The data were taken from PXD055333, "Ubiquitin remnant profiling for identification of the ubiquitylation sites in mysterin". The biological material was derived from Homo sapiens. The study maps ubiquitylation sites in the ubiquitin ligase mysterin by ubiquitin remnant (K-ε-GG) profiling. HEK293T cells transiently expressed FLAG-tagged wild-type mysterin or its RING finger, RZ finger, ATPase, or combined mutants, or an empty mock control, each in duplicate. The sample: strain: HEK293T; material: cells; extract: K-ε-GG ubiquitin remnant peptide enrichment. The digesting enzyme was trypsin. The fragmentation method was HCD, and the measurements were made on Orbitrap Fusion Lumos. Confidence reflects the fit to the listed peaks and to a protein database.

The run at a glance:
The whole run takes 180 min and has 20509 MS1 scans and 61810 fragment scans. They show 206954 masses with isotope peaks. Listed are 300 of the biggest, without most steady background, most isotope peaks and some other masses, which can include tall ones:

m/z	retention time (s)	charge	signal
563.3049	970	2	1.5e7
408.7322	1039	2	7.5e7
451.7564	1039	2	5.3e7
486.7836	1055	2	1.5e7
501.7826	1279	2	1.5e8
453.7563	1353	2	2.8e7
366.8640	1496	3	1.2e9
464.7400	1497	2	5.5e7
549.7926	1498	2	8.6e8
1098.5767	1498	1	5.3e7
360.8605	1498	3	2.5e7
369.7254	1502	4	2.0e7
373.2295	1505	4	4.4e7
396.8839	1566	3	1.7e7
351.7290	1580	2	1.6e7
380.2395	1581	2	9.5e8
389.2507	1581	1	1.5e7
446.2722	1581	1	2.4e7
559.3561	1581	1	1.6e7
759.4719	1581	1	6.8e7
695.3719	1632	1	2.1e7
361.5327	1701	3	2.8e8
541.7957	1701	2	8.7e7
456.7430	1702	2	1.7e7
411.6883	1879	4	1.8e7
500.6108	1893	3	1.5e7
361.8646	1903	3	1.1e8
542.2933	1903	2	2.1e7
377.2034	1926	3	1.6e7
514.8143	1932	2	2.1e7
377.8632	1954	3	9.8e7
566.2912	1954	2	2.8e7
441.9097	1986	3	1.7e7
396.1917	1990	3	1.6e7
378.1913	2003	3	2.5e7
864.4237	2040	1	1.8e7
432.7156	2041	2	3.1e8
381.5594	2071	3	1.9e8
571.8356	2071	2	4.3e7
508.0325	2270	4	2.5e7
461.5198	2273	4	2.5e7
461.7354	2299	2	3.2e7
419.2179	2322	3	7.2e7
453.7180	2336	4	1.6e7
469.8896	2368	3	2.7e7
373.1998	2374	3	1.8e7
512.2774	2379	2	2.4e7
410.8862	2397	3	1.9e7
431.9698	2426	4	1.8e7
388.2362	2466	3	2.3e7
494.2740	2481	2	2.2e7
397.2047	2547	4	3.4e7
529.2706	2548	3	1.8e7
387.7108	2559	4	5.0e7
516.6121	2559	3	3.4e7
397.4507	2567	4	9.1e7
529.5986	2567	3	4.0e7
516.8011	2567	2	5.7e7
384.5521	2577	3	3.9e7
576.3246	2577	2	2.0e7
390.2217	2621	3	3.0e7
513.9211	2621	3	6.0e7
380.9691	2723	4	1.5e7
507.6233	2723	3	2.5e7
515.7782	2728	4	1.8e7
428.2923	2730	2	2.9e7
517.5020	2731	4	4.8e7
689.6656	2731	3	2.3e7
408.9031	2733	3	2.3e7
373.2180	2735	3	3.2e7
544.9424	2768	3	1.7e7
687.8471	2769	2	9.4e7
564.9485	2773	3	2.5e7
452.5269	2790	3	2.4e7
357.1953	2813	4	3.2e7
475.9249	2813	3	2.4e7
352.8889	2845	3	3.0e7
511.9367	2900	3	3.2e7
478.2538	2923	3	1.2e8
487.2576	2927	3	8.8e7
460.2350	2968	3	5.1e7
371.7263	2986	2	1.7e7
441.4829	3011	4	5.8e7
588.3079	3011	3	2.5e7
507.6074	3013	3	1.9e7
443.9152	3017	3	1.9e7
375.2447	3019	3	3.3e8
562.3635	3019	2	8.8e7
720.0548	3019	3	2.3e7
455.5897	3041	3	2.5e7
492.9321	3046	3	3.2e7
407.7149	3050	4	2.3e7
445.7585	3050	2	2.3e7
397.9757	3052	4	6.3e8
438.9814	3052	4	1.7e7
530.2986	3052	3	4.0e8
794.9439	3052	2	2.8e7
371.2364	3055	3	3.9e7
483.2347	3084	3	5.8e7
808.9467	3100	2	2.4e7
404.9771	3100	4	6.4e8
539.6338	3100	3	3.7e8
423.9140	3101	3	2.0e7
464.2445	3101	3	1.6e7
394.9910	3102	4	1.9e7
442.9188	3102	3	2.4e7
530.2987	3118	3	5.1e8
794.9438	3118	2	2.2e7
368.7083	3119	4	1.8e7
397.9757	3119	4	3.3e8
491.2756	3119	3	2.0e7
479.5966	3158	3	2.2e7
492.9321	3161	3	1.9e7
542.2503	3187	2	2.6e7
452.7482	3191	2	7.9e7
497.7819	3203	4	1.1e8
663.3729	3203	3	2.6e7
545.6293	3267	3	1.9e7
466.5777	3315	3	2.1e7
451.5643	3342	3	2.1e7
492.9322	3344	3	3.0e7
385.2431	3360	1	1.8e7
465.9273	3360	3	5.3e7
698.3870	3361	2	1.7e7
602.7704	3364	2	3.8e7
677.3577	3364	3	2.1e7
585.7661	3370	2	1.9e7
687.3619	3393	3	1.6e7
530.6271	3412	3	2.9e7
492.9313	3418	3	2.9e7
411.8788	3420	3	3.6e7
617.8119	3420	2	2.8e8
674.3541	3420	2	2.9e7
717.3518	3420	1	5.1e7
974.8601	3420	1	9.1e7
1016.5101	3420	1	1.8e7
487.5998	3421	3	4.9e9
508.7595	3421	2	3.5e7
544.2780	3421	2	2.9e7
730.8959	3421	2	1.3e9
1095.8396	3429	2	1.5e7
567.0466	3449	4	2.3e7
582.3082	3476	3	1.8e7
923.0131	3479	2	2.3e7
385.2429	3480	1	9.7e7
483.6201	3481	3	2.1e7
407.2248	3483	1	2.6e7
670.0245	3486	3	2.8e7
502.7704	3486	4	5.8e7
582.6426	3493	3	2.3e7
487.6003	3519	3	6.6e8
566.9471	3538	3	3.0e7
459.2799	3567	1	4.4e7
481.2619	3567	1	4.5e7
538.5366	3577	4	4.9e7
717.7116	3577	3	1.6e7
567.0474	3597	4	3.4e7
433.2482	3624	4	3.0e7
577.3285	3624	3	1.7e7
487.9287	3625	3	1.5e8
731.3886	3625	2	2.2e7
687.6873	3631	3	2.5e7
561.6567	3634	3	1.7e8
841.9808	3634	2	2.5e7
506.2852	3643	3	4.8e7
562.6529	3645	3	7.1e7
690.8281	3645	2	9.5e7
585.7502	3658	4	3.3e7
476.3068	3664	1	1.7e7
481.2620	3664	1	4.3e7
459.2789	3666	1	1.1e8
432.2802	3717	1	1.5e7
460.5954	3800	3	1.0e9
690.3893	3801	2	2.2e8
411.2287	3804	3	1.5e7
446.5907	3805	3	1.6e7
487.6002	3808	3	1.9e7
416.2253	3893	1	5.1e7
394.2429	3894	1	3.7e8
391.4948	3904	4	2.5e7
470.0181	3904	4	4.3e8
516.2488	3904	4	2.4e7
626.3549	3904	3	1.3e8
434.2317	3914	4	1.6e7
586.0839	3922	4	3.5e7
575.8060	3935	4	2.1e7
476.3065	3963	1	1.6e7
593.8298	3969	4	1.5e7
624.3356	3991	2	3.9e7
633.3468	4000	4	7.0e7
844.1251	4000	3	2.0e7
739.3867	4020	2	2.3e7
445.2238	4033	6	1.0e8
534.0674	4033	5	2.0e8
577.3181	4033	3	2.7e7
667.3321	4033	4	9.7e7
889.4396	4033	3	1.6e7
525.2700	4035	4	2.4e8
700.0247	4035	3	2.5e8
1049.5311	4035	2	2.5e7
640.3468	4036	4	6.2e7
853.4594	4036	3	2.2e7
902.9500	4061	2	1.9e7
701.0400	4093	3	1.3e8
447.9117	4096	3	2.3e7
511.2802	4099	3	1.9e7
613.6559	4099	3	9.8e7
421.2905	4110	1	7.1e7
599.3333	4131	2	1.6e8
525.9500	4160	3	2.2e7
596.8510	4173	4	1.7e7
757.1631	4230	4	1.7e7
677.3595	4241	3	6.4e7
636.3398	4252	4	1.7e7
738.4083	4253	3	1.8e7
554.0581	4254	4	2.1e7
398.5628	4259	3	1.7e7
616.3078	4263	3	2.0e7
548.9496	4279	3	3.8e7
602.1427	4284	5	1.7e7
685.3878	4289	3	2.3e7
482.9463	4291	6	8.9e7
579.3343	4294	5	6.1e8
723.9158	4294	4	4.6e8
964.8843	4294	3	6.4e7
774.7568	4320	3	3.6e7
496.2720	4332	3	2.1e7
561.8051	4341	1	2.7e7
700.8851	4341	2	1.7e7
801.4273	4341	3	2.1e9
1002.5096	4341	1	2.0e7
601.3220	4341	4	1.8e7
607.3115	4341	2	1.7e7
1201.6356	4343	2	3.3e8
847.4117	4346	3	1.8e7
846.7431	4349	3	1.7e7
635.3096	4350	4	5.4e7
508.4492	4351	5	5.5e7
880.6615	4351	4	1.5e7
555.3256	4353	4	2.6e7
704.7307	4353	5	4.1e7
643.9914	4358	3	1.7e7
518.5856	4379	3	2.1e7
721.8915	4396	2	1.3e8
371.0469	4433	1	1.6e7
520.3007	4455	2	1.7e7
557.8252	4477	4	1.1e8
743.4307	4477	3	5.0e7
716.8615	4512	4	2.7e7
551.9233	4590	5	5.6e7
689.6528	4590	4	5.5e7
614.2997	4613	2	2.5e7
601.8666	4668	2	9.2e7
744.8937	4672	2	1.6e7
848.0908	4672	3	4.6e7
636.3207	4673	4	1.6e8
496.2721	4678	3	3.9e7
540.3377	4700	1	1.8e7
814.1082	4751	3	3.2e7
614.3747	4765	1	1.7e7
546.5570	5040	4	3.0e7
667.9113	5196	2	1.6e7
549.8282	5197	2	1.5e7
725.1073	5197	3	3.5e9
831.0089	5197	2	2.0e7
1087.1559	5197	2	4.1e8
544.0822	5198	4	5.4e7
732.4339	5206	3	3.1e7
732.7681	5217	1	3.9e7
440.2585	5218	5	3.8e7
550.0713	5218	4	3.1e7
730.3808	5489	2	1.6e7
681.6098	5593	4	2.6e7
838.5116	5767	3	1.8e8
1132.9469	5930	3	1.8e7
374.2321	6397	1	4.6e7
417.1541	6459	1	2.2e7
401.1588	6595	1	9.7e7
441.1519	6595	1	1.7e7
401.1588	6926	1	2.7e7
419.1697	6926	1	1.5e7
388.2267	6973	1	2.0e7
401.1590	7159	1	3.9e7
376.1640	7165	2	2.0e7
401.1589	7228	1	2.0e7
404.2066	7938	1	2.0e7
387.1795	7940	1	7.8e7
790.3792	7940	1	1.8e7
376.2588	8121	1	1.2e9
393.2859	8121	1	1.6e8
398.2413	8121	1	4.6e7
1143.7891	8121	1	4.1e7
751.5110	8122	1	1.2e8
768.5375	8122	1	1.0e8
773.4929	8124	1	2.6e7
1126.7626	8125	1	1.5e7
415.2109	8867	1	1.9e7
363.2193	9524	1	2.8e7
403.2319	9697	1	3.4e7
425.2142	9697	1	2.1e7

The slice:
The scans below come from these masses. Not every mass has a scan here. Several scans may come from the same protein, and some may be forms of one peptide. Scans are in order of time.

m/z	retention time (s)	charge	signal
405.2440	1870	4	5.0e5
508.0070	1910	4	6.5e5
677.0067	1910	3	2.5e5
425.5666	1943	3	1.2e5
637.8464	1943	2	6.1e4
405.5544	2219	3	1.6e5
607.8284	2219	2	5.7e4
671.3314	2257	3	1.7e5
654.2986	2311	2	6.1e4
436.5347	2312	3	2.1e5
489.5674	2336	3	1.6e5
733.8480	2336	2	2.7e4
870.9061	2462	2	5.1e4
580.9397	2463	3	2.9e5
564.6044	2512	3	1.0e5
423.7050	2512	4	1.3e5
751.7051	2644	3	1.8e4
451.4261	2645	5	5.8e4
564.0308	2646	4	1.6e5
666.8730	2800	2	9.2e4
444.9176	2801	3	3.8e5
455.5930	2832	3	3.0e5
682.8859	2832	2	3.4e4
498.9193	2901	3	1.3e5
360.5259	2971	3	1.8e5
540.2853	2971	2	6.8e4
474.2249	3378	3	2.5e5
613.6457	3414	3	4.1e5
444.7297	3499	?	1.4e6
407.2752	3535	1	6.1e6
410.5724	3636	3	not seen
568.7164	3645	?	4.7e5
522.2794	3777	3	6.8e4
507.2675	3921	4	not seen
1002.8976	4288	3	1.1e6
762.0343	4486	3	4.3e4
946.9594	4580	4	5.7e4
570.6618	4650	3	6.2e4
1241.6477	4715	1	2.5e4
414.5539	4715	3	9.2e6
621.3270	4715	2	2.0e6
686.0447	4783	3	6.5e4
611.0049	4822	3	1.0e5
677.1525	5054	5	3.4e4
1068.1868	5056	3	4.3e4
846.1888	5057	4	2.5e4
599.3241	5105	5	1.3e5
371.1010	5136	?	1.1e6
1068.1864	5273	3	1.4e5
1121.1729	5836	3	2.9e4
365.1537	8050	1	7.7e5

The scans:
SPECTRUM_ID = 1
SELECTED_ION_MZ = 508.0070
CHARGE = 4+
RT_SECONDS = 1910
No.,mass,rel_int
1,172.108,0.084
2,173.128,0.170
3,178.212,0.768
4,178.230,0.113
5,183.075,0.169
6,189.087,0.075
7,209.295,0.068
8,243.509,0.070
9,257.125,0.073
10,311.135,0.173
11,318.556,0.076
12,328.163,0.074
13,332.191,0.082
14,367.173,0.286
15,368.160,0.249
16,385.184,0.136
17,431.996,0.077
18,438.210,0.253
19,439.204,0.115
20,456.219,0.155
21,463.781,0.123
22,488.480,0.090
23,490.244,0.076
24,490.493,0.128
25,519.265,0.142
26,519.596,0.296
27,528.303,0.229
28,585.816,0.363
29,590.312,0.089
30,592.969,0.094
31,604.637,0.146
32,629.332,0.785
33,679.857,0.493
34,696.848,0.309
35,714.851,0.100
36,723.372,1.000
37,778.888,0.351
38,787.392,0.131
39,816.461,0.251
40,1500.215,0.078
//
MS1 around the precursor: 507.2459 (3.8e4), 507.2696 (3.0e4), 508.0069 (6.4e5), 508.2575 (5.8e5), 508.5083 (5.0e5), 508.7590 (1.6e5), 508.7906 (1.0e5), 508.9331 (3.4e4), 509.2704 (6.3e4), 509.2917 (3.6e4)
Fragment ions:
172.108,a2
183.075,b2-NH3
189.087,internal-ST
257.125,internal-AQG
311.135,b3-NH3
328.163,b3
332.191,y3
367.173,b4-H2O
368.160,b4-NH3
385.184,b4
438.210,b5-H2O
456.219,b5
463.781,y7++
528.303,y8++
585.816,y9++
629.332,y10++
679.857,y11++
723.372,y12++
778.888,y13-NH3++
Putative peptide: QAQGAQSTSDEK[+114.0429]RPVGQK - almost certain

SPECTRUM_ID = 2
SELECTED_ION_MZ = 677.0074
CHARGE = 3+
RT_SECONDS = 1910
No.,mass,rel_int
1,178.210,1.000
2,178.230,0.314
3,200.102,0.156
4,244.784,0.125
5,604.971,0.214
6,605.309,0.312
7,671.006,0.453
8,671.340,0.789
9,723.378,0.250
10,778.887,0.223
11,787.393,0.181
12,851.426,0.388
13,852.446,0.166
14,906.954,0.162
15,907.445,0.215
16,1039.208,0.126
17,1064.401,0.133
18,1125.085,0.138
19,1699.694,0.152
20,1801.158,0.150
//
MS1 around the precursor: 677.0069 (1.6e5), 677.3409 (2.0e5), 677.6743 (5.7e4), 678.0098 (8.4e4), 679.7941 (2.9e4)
Fragment ions:
200.102,b2
671.006,parent-H2O+++
671.340,parent-NH3+++
723.378,y12++
778.887,y13-NH3++
787.393,y13++
851.426,y15++
906.954,y16-NH3++
Putative peptide: QAQGAQSTSDEK[+114.0429]RPVGQK - about even; alternatively QAQGAQSTSDEKRPVGQK[+114.0429] - less likely

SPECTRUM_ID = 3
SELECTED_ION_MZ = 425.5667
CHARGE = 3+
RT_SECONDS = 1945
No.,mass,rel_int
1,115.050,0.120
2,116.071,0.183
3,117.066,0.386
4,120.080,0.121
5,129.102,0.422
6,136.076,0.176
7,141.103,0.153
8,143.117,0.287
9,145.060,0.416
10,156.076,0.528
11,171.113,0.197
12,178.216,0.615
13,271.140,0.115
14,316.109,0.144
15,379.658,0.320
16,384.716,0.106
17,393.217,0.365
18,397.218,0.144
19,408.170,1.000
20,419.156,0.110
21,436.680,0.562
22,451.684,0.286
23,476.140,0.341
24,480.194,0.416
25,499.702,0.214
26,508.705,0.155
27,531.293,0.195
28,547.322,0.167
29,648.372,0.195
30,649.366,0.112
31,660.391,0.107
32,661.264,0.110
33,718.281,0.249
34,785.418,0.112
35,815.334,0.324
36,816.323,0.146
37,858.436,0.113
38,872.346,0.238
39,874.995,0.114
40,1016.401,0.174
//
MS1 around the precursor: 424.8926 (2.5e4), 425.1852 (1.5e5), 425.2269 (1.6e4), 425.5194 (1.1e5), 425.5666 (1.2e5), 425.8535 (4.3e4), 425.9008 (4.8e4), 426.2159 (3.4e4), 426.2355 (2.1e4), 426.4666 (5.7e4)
Fragment ions:
115.050,b2
129.102,y1-H2O
136.076,imm Y
393.217,y6++
531.293,y8++
547.322,y4
648.372,y5
785.418,y6
Putative peptide: GGVYLHTSAK[+114.0429]K - highly likely

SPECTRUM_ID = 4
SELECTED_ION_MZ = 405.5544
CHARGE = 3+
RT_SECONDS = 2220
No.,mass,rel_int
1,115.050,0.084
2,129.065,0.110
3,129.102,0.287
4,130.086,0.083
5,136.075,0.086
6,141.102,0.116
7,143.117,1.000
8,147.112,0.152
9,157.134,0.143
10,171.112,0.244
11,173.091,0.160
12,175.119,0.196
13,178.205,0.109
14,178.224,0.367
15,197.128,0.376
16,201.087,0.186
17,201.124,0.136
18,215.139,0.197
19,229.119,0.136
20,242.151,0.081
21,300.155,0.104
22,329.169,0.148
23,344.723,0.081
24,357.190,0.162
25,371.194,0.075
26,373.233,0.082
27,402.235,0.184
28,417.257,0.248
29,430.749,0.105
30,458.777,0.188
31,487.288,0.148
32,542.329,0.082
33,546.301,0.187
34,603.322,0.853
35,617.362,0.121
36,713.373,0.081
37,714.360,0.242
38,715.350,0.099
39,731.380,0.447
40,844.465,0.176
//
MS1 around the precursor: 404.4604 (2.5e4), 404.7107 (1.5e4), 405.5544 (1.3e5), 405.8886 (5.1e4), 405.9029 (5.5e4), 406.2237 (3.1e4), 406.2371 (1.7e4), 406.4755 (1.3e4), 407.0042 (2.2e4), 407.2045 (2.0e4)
Fragment ions:
143.117,a2
171.112,b2
173.091,internal-EA-CO
175.119,y1
201.087,internal-EA
201.124,internal-VE-CO
229.119,internal-VE
242.151,internal-LQ
300.155,b3
357.190,y5-H2O++
371.194,b4
417.257,y2
546.301,y3
603.322,y4
713.373,y5-H2O
714.360,y5-NH3
731.380,y5
844.465,y6
Putative peptide: AVEALQGEK[+114.0429]R - almost certain

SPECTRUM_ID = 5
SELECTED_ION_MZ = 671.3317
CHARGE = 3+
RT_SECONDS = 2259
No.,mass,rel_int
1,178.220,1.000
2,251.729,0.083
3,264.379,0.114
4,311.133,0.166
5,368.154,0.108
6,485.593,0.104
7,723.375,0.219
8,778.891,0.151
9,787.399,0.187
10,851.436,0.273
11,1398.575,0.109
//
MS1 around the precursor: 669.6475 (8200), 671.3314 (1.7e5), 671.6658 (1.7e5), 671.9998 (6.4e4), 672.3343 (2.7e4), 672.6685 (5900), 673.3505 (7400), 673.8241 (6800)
Against scan 1, this peptide measures about 17.03 Da lighter. The peaks in common include scan 1's y12++. Shifted by that mass: scan 1's b3 to 311.133, b4 to 368.154.
Fragment ions:
311.133,b3
368.154,b4
723.375,y12++
778.891,y13-NH3++
787.399,y13++
851.436,y15++
Putative peptide: [-17.0265]-QAQGAQSTSDEK[+114.0429]RPVGQK - about even; alternatively [-17.0265]-QAQGAQSTSDEKRPVGQK[+114.0429] - less likely

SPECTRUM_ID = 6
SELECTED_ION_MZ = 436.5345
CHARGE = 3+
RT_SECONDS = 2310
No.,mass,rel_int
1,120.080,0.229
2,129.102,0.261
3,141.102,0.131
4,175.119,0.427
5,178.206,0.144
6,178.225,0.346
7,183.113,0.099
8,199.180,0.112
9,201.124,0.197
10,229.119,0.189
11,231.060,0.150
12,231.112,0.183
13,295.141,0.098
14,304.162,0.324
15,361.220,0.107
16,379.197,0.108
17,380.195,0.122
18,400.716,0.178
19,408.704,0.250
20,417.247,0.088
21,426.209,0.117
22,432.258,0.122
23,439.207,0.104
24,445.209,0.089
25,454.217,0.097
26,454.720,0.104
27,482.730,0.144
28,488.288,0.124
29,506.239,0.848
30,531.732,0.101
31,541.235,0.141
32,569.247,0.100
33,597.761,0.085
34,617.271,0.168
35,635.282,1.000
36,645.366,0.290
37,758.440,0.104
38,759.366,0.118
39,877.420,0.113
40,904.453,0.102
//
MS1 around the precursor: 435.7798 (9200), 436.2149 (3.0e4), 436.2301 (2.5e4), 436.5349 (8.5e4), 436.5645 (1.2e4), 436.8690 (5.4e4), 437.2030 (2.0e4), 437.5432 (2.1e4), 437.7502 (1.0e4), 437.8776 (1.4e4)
Fragment ions:
175.119,y1
201.124,a2
229.119,b2
231.060,internal-DD
304.162,y2
482.730,y7++
506.239,y4
531.732,y8-NH3++
597.761,y9++
617.271,y5-H2O
635.282,y5
877.420,y6
Putative peptide: IDDSK[+114.0429]EAMER - almost certain

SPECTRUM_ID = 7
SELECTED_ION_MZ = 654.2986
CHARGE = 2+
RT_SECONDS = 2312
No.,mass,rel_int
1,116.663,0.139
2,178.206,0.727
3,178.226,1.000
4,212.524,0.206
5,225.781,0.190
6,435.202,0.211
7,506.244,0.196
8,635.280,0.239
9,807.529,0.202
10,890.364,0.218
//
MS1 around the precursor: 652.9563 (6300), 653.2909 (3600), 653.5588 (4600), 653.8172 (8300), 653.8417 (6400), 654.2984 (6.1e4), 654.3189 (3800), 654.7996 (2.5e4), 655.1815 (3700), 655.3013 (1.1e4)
Fragment ions:
435.202,y3
506.244,y4
635.280,y5
Putative peptide: IDDSK[+114.0429]EAMER - highly likely

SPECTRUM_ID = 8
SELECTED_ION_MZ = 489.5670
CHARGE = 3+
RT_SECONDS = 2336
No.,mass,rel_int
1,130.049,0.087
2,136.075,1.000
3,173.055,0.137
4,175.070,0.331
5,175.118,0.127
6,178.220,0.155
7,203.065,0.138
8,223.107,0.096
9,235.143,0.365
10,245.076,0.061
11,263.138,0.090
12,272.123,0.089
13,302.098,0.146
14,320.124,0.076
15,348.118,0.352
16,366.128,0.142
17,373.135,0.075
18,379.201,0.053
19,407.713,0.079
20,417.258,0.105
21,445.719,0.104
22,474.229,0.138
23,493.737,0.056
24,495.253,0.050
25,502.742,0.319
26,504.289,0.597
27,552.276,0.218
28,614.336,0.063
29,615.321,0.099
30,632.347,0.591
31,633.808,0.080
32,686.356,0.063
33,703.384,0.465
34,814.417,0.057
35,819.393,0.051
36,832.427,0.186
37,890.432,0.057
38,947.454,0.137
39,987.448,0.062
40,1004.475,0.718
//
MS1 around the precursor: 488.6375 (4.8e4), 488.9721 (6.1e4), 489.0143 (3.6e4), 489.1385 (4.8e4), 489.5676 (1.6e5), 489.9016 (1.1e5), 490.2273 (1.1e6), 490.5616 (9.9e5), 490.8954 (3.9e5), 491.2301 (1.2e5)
Fragment ions:
136.075,imm Y
175.118,y1
417.258,y2
819.393,y6
Putative peptide: ENQIYSADEK[+114.0429]R - highly likely

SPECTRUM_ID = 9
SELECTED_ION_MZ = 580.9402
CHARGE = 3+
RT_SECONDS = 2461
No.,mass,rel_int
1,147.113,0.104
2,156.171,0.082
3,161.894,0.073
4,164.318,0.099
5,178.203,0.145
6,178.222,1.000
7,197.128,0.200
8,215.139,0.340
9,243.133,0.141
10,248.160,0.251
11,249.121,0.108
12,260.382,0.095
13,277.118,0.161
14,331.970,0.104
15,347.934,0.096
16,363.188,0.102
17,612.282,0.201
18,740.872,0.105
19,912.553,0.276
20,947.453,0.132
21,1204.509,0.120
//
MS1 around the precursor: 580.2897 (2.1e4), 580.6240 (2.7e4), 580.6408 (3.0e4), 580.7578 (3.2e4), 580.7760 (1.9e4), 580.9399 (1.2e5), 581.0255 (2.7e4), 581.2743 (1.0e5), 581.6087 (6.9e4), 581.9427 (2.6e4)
Fragment ions:
147.113,y1
215.139,a2
243.133,b2
248.160,y2
363.188,y3
947.453,y7
Putative peptide: ELFESSTNNNK[+114.0429]DTK - highly likely

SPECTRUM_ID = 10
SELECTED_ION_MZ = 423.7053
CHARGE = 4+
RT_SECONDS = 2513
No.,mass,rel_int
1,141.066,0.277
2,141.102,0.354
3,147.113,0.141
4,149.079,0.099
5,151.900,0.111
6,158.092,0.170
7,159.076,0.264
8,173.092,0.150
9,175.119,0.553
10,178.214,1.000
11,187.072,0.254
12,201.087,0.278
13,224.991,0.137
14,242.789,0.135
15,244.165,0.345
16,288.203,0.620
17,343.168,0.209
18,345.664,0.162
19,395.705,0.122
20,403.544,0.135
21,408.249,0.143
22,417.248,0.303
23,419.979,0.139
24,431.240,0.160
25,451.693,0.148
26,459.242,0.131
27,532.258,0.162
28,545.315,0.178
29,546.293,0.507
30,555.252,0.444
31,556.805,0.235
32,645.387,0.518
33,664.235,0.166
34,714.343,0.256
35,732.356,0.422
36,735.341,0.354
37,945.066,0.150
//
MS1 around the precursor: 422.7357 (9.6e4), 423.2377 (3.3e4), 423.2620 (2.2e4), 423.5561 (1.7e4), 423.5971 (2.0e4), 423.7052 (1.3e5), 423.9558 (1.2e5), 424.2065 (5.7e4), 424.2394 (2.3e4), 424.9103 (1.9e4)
Fragment ions:
158.092,y1-NH3
159.076,a2
175.119,y1
187.072,b2
288.203,y2
343.168,b3
417.248,y3
546.293,y4
555.252,b5
714.343,y6-H2O
732.356,y6
Putative peptide: GERPDYK[+114.0429]GEEELR - almost certain

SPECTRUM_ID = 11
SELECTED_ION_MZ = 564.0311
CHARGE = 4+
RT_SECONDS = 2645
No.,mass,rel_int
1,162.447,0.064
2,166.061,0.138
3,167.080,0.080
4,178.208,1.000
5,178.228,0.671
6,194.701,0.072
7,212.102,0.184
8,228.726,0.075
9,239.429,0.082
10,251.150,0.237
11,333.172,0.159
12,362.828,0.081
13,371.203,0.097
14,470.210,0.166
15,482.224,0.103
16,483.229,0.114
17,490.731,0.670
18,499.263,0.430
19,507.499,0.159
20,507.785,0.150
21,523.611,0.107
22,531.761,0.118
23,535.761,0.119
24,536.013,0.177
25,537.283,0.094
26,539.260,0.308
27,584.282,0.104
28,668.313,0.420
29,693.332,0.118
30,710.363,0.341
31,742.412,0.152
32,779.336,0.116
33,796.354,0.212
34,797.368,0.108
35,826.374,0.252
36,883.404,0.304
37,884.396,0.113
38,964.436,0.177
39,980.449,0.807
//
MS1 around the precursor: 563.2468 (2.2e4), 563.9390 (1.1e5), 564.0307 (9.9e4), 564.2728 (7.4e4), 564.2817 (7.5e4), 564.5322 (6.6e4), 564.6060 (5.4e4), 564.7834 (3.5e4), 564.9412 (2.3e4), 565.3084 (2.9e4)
Fragment ions:
251.150,b2
535.761,y17++++
536.013,y17++++ isotope
539.260,y4
668.313,y5
779.336,y6-NH3
796.354,y6
964.436,y8
Putative peptide: IHIDRGPEEK[+114.0429]PAQESNYR - highly likely

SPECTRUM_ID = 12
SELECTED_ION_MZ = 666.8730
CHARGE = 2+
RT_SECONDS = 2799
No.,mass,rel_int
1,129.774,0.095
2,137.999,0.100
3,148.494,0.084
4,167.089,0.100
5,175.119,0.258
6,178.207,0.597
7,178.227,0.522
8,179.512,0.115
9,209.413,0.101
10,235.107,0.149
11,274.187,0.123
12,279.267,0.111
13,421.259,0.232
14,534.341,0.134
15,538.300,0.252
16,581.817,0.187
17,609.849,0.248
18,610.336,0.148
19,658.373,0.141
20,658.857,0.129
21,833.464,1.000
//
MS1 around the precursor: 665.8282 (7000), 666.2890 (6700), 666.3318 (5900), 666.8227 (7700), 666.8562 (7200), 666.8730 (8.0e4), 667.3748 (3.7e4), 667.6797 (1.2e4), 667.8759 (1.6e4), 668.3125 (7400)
Fragment ions:
175.119,y1
274.187,y2
421.259,y3
534.341,y4
538.300,y8++
581.817,y9++
610.336,y10++
833.464,y7
Putative peptide: IGSK[+114.0429]GNQIFVR - almost certain

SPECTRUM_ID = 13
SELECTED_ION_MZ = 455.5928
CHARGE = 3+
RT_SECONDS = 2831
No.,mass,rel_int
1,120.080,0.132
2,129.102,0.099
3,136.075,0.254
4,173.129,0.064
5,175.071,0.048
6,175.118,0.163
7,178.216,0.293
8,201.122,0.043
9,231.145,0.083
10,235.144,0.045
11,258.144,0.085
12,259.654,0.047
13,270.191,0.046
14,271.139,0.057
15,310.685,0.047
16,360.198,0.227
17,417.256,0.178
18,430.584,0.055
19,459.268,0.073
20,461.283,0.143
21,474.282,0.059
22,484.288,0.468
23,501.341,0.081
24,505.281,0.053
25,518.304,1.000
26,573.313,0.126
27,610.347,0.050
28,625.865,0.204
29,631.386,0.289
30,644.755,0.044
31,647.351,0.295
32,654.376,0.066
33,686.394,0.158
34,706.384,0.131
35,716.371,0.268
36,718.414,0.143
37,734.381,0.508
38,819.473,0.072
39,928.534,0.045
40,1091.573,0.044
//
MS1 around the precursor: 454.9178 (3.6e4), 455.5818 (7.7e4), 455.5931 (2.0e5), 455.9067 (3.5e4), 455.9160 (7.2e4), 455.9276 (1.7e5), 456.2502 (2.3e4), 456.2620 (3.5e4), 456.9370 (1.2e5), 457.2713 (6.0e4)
Fragment ions:
136.075,imm Y
173.129,internal-SI-CO
175.118,y1
201.122,internal-SI
259.654,y3++
270.191,b2
417.256,y2
484.288,b4
518.304,y3
631.386,y4
647.351,b5
706.384,a6
716.371,b6-H2O
718.414,y5
734.381,b6
Putative peptide: IRVDYSITK[+114.0429]R - almost certain

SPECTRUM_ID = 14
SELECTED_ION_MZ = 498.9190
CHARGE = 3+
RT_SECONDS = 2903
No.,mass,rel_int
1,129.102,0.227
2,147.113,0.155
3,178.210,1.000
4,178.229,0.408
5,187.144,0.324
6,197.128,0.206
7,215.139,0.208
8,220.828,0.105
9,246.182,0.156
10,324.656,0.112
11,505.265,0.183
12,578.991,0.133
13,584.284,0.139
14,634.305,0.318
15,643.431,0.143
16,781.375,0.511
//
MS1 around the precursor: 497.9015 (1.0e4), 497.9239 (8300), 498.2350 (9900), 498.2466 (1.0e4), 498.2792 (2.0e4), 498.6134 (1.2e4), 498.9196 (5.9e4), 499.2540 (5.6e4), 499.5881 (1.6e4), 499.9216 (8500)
Fragment ions:
129.102,y1-H2O
147.113,y1
187.144,a2
197.128,b2-H2O
215.139,b2
246.182,y2
505.265,y5
634.305,y6
781.375,y7
Putative peptide: LTADAK[+114.0429]FESGDVK - almost certain

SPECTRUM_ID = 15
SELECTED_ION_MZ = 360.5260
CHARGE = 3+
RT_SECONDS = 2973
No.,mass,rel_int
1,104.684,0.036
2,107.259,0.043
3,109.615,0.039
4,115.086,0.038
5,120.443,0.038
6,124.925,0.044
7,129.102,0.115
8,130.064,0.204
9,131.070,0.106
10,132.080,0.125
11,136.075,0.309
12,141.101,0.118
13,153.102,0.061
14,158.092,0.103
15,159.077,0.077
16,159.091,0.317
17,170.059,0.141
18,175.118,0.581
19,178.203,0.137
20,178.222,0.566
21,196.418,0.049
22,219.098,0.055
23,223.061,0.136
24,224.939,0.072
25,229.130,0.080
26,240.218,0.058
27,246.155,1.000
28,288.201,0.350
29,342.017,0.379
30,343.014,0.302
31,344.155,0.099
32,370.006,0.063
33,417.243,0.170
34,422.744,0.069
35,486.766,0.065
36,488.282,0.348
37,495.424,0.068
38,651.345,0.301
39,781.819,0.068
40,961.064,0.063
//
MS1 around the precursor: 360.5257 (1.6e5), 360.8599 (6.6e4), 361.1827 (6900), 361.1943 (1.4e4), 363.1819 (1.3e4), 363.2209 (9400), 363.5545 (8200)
Fragment ions:
136.075,imm Y
158.092,y1-NH3
159.091,imm W
175.118,y1
288.201,y2
417.243,y3
488.282,y4
651.345,y5
Putative peptide: WK[+114.0429]YAELR - almost certain

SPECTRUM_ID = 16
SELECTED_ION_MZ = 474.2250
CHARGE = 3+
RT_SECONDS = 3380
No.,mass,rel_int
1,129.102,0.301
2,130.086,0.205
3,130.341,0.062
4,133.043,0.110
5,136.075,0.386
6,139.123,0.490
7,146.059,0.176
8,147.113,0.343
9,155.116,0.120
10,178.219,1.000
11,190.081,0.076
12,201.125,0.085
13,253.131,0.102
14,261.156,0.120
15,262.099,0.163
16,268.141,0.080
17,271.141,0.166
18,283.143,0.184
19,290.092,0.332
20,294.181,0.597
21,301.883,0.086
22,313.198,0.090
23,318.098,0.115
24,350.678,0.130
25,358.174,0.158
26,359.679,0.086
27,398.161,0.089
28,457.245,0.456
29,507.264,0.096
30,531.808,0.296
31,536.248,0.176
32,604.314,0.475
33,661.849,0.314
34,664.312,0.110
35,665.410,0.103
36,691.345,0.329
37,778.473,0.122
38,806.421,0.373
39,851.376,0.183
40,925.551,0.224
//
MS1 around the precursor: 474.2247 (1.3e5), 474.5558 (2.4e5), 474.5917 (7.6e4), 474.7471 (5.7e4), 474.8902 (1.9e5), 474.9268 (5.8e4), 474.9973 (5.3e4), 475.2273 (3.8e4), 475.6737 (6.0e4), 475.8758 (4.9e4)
Fragment ions: none made
Putative peptide: no confident match

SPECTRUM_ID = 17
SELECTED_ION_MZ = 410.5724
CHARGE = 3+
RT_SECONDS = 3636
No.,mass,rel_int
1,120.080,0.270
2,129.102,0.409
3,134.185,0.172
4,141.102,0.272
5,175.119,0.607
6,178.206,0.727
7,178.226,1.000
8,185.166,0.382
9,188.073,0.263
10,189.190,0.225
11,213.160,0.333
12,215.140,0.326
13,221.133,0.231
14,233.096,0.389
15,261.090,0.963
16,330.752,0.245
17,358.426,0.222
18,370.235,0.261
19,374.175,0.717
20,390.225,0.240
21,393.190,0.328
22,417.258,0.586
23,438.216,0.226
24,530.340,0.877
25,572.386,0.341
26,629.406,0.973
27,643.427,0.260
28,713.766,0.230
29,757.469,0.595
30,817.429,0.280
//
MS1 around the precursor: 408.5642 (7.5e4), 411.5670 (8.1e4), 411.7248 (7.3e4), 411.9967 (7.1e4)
Fragment ions:
175.119,y1
185.166,internal-LV-CO
213.160,internal-LV
233.096,a2
261.090,b2
374.175,b3
417.258,y2
530.340,y3
629.406,y4
757.469,y5
Putative peptide: MELVQVLK[+114.0429]R - almost certain

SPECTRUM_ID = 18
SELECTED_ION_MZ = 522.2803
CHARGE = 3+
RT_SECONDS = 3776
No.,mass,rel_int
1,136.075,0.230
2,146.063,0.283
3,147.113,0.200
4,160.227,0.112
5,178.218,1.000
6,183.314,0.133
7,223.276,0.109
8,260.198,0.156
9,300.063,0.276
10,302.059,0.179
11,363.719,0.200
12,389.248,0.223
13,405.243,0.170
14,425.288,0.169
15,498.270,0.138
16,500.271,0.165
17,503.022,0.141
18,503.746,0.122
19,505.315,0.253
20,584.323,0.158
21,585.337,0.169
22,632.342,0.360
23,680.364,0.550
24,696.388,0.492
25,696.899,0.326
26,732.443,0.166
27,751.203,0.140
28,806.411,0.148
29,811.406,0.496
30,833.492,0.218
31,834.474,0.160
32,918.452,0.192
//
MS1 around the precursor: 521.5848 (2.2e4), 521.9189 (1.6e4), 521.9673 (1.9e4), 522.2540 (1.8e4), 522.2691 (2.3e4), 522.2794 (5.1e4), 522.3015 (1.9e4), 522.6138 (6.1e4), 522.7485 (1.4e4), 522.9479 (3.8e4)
Fragment ions:
136.075,imm Y
146.063,a1
147.113,y1
260.198,y2
500.271,y4-NH3
584.323,internal-PK[+114.0429]LM
632.342,y9++
680.364,y5
696.388,y10++
811.406,y6
Putative peptide: [+42.0106]-MKPK[+114.0429]LMYQELK - highly likely; alternatively [+42.0106]-MK[+114.0429]PKLMYQELK - less likely

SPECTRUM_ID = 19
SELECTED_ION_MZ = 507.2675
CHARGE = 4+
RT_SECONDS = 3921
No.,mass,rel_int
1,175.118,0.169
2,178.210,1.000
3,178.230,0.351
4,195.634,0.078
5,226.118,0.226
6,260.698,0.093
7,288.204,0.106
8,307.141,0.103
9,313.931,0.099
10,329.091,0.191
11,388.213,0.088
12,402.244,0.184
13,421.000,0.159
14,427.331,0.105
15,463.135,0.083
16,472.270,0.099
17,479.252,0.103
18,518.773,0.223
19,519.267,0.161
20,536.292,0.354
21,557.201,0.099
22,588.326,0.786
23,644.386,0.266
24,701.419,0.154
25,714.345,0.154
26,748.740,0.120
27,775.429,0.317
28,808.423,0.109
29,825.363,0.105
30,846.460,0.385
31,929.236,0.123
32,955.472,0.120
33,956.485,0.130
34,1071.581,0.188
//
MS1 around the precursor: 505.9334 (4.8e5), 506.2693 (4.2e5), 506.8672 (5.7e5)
Fragment ions:
175.118,y1
288.204,y2
388.213,y5++
402.244,y3
479.252,y7-NH3++
536.292,y8++
644.386,y4
775.429,y5
808.423,b7
846.460,y6
955.472,b8
1071.581,y8
Putative peptide: LQLHQGMFPQAMK[+114.0429]NLR - almost certain

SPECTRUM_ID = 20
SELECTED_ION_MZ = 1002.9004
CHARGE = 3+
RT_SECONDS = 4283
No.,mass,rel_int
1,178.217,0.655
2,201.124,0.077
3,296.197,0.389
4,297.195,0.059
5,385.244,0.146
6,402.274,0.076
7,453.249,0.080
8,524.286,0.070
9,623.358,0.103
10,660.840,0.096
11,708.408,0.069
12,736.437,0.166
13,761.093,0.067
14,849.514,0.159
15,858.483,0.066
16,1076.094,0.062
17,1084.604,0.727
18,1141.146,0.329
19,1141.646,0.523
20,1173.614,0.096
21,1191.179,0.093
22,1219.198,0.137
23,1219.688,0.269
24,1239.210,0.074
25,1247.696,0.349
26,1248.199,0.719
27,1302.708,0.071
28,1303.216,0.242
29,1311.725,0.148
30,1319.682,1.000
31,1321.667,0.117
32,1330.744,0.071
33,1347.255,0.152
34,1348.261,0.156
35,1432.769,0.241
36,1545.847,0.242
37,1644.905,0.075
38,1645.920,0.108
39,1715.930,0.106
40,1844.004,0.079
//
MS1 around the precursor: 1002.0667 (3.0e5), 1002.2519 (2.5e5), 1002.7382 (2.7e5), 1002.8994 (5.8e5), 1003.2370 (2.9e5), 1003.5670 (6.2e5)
Fragment ions: none made
Putative peptide: none found

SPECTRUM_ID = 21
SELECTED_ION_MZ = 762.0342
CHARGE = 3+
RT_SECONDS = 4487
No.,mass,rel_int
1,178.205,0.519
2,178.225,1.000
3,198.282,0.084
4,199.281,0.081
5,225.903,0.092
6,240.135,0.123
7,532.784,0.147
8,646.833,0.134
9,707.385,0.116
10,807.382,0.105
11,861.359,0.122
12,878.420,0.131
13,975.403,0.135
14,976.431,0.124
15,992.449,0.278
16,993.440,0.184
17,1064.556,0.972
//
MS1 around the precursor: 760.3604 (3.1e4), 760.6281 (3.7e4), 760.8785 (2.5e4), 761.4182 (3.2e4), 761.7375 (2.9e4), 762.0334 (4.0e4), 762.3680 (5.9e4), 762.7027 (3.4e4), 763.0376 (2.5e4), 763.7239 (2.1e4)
Fragment ions:
532.784,y8++
646.833,y10++
807.382,b7
878.420,b8
975.403,b9-NH3
992.449,b9
1064.556,y8
Putative peptide: NPGFYVEANPMPTFK[+114.0429]C[+57.0215]AVK - about even; alternatively NPGFYVEANPMPTFKC[+57.0215]AVK[+114.0429] - less likely

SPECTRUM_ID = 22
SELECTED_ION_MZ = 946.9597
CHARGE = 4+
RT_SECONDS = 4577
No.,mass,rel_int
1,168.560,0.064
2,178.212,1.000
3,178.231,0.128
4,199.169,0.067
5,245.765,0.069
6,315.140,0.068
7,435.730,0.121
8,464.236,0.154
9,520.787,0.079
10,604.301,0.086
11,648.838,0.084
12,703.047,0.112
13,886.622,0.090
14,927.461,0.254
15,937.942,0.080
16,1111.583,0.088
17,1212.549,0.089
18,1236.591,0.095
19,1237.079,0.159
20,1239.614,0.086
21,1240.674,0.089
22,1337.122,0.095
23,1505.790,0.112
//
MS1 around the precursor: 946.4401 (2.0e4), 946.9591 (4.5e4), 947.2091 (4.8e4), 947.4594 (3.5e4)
Fragment ions:
435.730,b10++
464.236,b11++
520.787,b12++
648.838,b15-NH3++
927.461,b11
1111.583,b13
1212.549,y10
1337.122,y23++
Putative peptide: RAAAASAAEAGIATTGTEDSDDALLK[+114.0429]M[+15.9949]TISQQEFGR as its M+1 isotope - about even

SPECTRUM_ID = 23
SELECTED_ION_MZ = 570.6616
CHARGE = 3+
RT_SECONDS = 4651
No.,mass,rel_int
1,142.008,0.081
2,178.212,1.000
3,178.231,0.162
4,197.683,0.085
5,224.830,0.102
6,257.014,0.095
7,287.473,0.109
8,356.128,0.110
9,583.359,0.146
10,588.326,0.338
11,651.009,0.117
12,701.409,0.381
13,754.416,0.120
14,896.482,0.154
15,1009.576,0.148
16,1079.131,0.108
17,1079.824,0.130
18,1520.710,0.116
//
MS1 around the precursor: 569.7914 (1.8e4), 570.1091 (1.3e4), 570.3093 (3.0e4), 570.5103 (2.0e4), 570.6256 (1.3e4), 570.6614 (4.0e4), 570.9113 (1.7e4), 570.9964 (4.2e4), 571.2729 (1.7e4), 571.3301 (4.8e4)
Fragment ions:
583.359,b4
588.326,y4
701.409,y5
896.482,b7
1009.576,b8
Putative peptide: VK[+114.0429]IQPDTIIQVWR - highly likely

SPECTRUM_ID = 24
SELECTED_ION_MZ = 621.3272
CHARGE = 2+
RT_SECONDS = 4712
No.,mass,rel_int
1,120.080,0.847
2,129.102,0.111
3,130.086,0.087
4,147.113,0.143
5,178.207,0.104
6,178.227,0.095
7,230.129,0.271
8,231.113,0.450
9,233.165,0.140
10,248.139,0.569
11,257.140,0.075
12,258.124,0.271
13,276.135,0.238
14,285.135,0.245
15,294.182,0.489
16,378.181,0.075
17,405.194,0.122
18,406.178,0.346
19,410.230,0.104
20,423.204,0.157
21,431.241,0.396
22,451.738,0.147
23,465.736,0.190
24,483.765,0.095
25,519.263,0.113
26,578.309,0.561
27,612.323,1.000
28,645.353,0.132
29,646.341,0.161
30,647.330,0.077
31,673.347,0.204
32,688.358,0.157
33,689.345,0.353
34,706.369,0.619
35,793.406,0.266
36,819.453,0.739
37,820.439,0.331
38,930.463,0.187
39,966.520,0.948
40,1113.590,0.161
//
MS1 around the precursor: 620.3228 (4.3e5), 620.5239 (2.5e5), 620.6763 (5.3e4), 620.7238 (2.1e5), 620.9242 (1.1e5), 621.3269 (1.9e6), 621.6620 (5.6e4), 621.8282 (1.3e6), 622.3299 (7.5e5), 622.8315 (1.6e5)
Fragment ions:
120.080,imm F
129.102,y1-H2O
130.086,y1-NH3
147.113,y1
248.139,a2
257.140,internal-FH-CO
258.124,b2-H2O
276.135,b2
285.135,internal-FH
294.182,y2
405.194,b3-H2O
406.178,b3-NH3
410.230,y6++
423.204,b3
431.241,y3
465.736,b7-H2O++
483.765,y7++
519.263,b4-NH3
578.309,y4
612.323,parent-H2O++
646.341,b5-H2O
689.345,y5-NH3
706.369,y5
793.406,b6-H2O
819.453,y6
930.463,b7-H2O
966.520,y7
1113.590,y8
Putative peptide: QFFLQFHFK - almost certain

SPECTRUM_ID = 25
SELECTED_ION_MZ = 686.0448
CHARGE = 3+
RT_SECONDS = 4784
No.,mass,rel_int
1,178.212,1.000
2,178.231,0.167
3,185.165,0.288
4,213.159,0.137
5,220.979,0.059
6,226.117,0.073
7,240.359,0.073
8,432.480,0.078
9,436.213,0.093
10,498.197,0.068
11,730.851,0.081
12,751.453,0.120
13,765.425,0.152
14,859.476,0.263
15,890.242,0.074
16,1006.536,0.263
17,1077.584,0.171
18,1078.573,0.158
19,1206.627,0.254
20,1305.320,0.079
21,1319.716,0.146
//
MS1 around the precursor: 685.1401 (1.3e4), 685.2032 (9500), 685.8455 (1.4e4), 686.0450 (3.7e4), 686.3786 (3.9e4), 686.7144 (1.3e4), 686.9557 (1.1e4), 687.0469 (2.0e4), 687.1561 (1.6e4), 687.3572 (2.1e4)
Fragment ions:
185.165,a2
213.159,b2
765.425,y13++
859.476,y7
1006.536,y8
1077.584,y9
1206.627,y10
1319.716,y11
Putative peptide: IVEANPLLEAFGNAK[+114.0429]TVR - highly likely

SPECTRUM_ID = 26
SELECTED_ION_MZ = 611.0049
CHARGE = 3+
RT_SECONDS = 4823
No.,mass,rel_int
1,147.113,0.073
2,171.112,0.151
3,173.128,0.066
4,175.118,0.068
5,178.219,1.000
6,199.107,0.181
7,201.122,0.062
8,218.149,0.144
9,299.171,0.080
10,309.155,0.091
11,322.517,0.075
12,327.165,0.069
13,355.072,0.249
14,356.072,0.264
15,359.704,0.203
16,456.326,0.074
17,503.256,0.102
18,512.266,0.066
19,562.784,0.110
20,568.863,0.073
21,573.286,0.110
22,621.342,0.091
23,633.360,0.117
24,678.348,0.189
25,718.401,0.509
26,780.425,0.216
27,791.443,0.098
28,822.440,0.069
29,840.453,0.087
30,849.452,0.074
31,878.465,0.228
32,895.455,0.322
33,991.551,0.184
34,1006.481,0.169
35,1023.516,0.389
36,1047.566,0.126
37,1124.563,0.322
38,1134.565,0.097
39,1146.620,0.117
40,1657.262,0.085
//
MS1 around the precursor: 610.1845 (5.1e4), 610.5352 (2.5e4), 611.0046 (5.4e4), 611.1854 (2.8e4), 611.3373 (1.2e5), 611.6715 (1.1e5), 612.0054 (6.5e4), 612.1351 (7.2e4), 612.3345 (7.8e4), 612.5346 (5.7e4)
Fragment ions:
147.113,y1
201.122,y2-NH3
218.149,y2
678.348,y6
822.440,b6-H2O
840.453,b6
878.465,y8
991.551,y9
Putative peptide: QIK[+114.0429]NLEISIDTLMAK - highly likely

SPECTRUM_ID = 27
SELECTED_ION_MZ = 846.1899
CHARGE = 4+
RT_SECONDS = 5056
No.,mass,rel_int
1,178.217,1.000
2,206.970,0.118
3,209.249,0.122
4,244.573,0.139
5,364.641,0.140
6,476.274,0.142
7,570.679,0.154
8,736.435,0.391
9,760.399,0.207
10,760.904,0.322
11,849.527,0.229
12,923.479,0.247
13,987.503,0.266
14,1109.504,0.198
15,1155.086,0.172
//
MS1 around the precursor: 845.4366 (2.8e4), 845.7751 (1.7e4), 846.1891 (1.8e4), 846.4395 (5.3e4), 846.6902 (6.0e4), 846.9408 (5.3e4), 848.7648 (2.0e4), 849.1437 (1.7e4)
Fragment ions:
736.435,y5
760.399,b13++
760.904,b13++ isotope
849.527,y6
987.503,b17++
Putative peptide: VVEKDNDVLLHWAPVEEAGDSTQILFSK[+114.0429]K - about even; alternatively VVEKDNDVLLHWAPVEEAGDSTQILFSKK[+114.0429] - less likely

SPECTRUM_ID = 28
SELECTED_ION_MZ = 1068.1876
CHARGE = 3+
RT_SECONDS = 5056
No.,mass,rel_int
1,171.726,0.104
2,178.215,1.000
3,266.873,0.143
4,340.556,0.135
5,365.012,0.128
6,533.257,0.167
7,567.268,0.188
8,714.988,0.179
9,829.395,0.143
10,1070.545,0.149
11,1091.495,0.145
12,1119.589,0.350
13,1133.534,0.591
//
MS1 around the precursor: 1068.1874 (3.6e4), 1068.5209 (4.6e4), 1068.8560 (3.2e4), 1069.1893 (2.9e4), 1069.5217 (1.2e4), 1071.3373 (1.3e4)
Fragment ions:
567.268,y9++
829.395,y14++
1119.589,b8
1133.534,y9
Putative peptide: LMYQELK[+114.0429]VPAEEPANELPM[+15.9949]NEIEAWK - about even

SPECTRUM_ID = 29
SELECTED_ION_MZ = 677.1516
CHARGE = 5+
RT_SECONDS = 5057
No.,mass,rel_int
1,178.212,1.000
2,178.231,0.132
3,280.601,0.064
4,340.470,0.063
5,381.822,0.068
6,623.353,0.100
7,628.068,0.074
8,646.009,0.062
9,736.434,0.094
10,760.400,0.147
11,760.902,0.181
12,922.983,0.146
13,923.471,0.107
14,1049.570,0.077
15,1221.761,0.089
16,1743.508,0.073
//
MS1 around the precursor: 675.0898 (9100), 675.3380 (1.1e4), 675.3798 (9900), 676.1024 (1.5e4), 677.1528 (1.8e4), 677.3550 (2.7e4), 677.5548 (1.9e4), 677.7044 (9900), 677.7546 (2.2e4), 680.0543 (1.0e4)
Fragment ions:
623.353,y4
736.434,y5
760.400,b13++
760.902,b13++ isotope
922.983,b16++
923.471,y16-NH3++
Putative peptide: VVEKDNDVLLHWAPVEEAGDSTQILFSK[+114.0429]K - about even; alternatively VVEKDNDVLLHWAPVEEAGDSTQILFSKK[+114.0429] - less likely

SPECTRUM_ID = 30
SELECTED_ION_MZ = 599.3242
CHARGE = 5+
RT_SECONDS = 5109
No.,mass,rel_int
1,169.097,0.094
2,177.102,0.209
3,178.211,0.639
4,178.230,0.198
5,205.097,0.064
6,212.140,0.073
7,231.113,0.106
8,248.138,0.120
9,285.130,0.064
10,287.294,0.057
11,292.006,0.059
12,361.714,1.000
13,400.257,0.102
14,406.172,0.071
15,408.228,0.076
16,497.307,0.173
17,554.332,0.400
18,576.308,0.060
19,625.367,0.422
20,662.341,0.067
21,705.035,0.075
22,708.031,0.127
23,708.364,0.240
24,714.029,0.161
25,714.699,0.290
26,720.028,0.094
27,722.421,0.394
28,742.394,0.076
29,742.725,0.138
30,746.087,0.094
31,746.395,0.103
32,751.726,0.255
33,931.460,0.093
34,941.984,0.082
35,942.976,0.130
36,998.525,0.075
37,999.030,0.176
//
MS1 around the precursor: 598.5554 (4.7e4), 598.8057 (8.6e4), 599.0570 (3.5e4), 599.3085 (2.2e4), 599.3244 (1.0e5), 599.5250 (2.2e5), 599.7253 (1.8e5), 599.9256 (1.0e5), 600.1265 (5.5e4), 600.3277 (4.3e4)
Fragment ions:
169.097,internal-PA
248.138,a2
361.714,y8++
400.257,y4
406.172,b3-NH3
408.228,internal-FFL
497.307,y5
554.332,y6
625.367,y7
720.028,b18+++
722.421,y8
931.460,b7-NH3
Putative peptide: QFFLQFHFKMEKPPAPPSLPAGPPGVK - about even

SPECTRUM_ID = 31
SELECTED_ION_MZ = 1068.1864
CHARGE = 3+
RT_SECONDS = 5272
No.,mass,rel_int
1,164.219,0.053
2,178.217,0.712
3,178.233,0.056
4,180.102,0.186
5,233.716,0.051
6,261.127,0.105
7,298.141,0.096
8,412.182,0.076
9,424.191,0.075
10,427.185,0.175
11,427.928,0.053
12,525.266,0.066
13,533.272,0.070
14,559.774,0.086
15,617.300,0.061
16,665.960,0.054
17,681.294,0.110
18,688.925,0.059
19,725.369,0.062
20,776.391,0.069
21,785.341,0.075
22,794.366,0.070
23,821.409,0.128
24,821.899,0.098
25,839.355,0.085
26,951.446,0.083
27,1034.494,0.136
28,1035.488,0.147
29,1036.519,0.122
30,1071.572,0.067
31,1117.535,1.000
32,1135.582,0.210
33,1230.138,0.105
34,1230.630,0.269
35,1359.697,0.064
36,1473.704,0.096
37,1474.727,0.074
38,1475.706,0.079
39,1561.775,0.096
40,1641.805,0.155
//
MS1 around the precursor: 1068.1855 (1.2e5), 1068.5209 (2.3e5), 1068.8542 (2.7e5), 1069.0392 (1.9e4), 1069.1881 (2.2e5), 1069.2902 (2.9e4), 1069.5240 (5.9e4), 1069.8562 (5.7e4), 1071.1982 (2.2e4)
Fragment ions:
261.127,b2
298.141,internal-PAE
412.182,internal-EPAN
424.191,b3
427.185,internal-PAEE
525.266,internal-PANEL
533.272,y4
559.774,b8-NH3++
681.294,b5
794.366,b6
821.409,y14++
1034.494,y18++
1036.519,b7
1117.535,y9
1135.582,b8
1230.630,y10
1473.704,y12
1561.775,b12
1641.805,y14
Putative peptide: LM[+15.9949]YQELK[+114.0429]VPAEEPANELPMNEIEAWK - highly likely

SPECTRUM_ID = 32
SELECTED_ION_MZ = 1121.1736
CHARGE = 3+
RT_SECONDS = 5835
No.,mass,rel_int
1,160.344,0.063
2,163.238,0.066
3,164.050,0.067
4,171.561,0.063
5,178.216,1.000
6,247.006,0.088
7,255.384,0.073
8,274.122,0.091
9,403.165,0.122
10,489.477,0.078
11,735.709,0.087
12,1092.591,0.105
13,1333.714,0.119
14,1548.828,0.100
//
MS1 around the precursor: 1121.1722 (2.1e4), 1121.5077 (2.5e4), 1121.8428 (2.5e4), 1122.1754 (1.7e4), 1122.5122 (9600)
Fragment ions:
274.122,b2
403.165,b3
1092.591,y8
1333.714,y10
Putative peptide: C[+57.0215]LELEEMMEEQGYEEQQIQEK[+114.0429]VATFR - about even

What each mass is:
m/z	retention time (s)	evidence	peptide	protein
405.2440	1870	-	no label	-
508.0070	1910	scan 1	QAQGAQSTSDEK[+114.0429]RPVGQK	PIP5K1C
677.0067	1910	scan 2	QAQGAQSTSDEK[+114.0429]RPVGQK (only a guess)	PIP5K1C, if the peptide is right
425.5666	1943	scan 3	GGVYLHTSAK[+114.0429]K	TBC1D17
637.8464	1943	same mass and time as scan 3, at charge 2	GGVYLHTSAK[+114.0429]K	TBC1D17
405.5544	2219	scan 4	AVEALQGEK[+114.0429]R	BUB1B
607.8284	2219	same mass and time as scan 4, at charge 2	AVEALQGEK[+114.0429]R	BUB1B
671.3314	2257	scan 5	[-17.0265]-QAQGAQSTSDEK[+114.0429]RPVGQK (uncertain)	PIP5K1C, if the peptide is right
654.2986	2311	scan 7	IDDSK[+114.0429]EAMER	TRA2A
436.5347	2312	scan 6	IDDSK[+114.0429]EAMER	TRA2A
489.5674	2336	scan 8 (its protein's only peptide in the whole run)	ENQIYSADEK[+114.0429]R	NKAP (or a close relative) (rests on one peptide)
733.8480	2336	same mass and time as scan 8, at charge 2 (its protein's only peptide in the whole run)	ENQIYSADEK[+114.0429]R	NKAP (or a close relative) (rests on one peptide)
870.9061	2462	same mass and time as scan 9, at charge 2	ELFESSTNNNK[+114.0429]DTK	MYO6
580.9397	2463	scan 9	ELFESSTNNNK[+114.0429]DTK	MYO6
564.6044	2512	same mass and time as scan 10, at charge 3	GERPDYK[+114.0429]GEEELR	SRRM2
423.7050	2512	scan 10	GERPDYK[+114.0429]GEEELR	SRRM2
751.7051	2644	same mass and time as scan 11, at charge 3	IHIDRGPEEK[+114.0429]PAQESNYR	SLC20A2
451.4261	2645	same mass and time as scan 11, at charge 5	IHIDRGPEEK[+114.0429]PAQESNYR	SLC20A2
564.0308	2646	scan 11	IHIDRGPEEK[+114.0429]PAQESNYR	SLC20A2
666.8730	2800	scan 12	IGSK[+114.0429]GNQIFVR	MYEF2
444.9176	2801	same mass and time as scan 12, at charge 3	IGSK[+114.0429]GNQIFVR	MYEF2
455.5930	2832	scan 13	IRVDYSITK[+114.0429]R	TRA2A
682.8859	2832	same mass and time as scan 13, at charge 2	IRVDYSITK[+114.0429]R	TRA2A
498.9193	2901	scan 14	LTADAK[+114.0429]FESGDVK	COMMD4
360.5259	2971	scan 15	WK[+114.0429]YAELR	MYO6
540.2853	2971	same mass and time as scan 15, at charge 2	WK[+114.0429]YAELR	MYO6
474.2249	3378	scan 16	no label	-
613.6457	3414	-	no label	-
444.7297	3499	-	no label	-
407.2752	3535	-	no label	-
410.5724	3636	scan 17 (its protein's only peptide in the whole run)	MELVQVLK[+114.0429]R	NDUFA12 (rests on one peptide)
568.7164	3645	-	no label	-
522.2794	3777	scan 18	[+42.0106]-MKPK[+114.0429]LMYQELK (site uncertain)	PLD3
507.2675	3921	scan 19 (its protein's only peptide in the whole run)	LQLHQGMFPQAMK[+114.0429]NLR	SMYD3 (rests on one peptide)
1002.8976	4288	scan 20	no label	-
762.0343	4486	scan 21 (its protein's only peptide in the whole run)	NPGFYVEANPMPTFK[+114.0429]C[+57.0215]AVK (only a guess)	PLCG1, if the peptide is right (rests on one peptide)
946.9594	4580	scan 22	RAAAASAAEAGIATTGTEDSDDALLK[+114.0429]M[+15.9949]TISQQEFGR as its M+1 isotope (uncertain)	PSMD4, if the peptide is right
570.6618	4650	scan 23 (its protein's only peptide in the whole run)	VK[+114.0429]IQPDTIIQVWR	HEXA (rests on one peptide)
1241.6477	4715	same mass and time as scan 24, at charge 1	QFFLQFHFK	SF3A2
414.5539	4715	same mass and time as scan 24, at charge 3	QFFLQFHFK	SF3A2
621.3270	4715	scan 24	QFFLQFHFK	SF3A2
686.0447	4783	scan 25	IVEANPLLEAFGNAK[+114.0429]TVR	MYO6
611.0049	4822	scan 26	QIK[+114.0429]NLEISIDTLMAK	MYO6
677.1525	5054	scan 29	VVEKDNDVLLHWAPVEEAGDSTQILFSK[+114.0429]K (uncertain)	TBC1D17, if the peptide is right
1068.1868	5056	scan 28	LMYQELK[+114.0429]VPAEEPANELPM[+15.9949]NEIEAWK (uncertain)	PLD3, if the peptide is right
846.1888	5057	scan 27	VVEKDNDVLLHWAPVEEAGDSTQILFSK[+114.0429]K (uncertain)	TBC1D17, if the peptide is right
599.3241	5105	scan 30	QFFLQFHFKMEKPPAPPSLPAGPPGVK (uncertain)	SF3A2, if the peptide is right
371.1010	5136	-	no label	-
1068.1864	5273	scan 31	LM[+15.9949]YQELK[+114.0429]VPAEEPANELPMNEIEAWK	PLD3
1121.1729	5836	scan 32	C[+57.0215]LELEEMMEEQGYEEQQIQEK[+114.0429]VATFR (uncertain)	SRRM2, if the peptide is right
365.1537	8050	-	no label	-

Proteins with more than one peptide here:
- Scans 6, 7 and 13: 2 peptides of Transformer-2 protein homolog alpha (TRA2A, Q13595). These scans cover residues 170-179 and 190-199 of its 282 residues.
- Scans 9, 15, 25 and 26: 4 peptides of Unconventional myosin-VI (MYO6, Q9UM54). These scans cover residues 182-199, 619-632, 870-884 and 1089-1095 of its 1294 residues.
- Scans 18 and 31: 2 peptides of 5'-3' exonuclease PLD3 (PLD3, Q8IV08). These scans cover residues 1-30 of its 490 residues. Scan 28 may belong here too.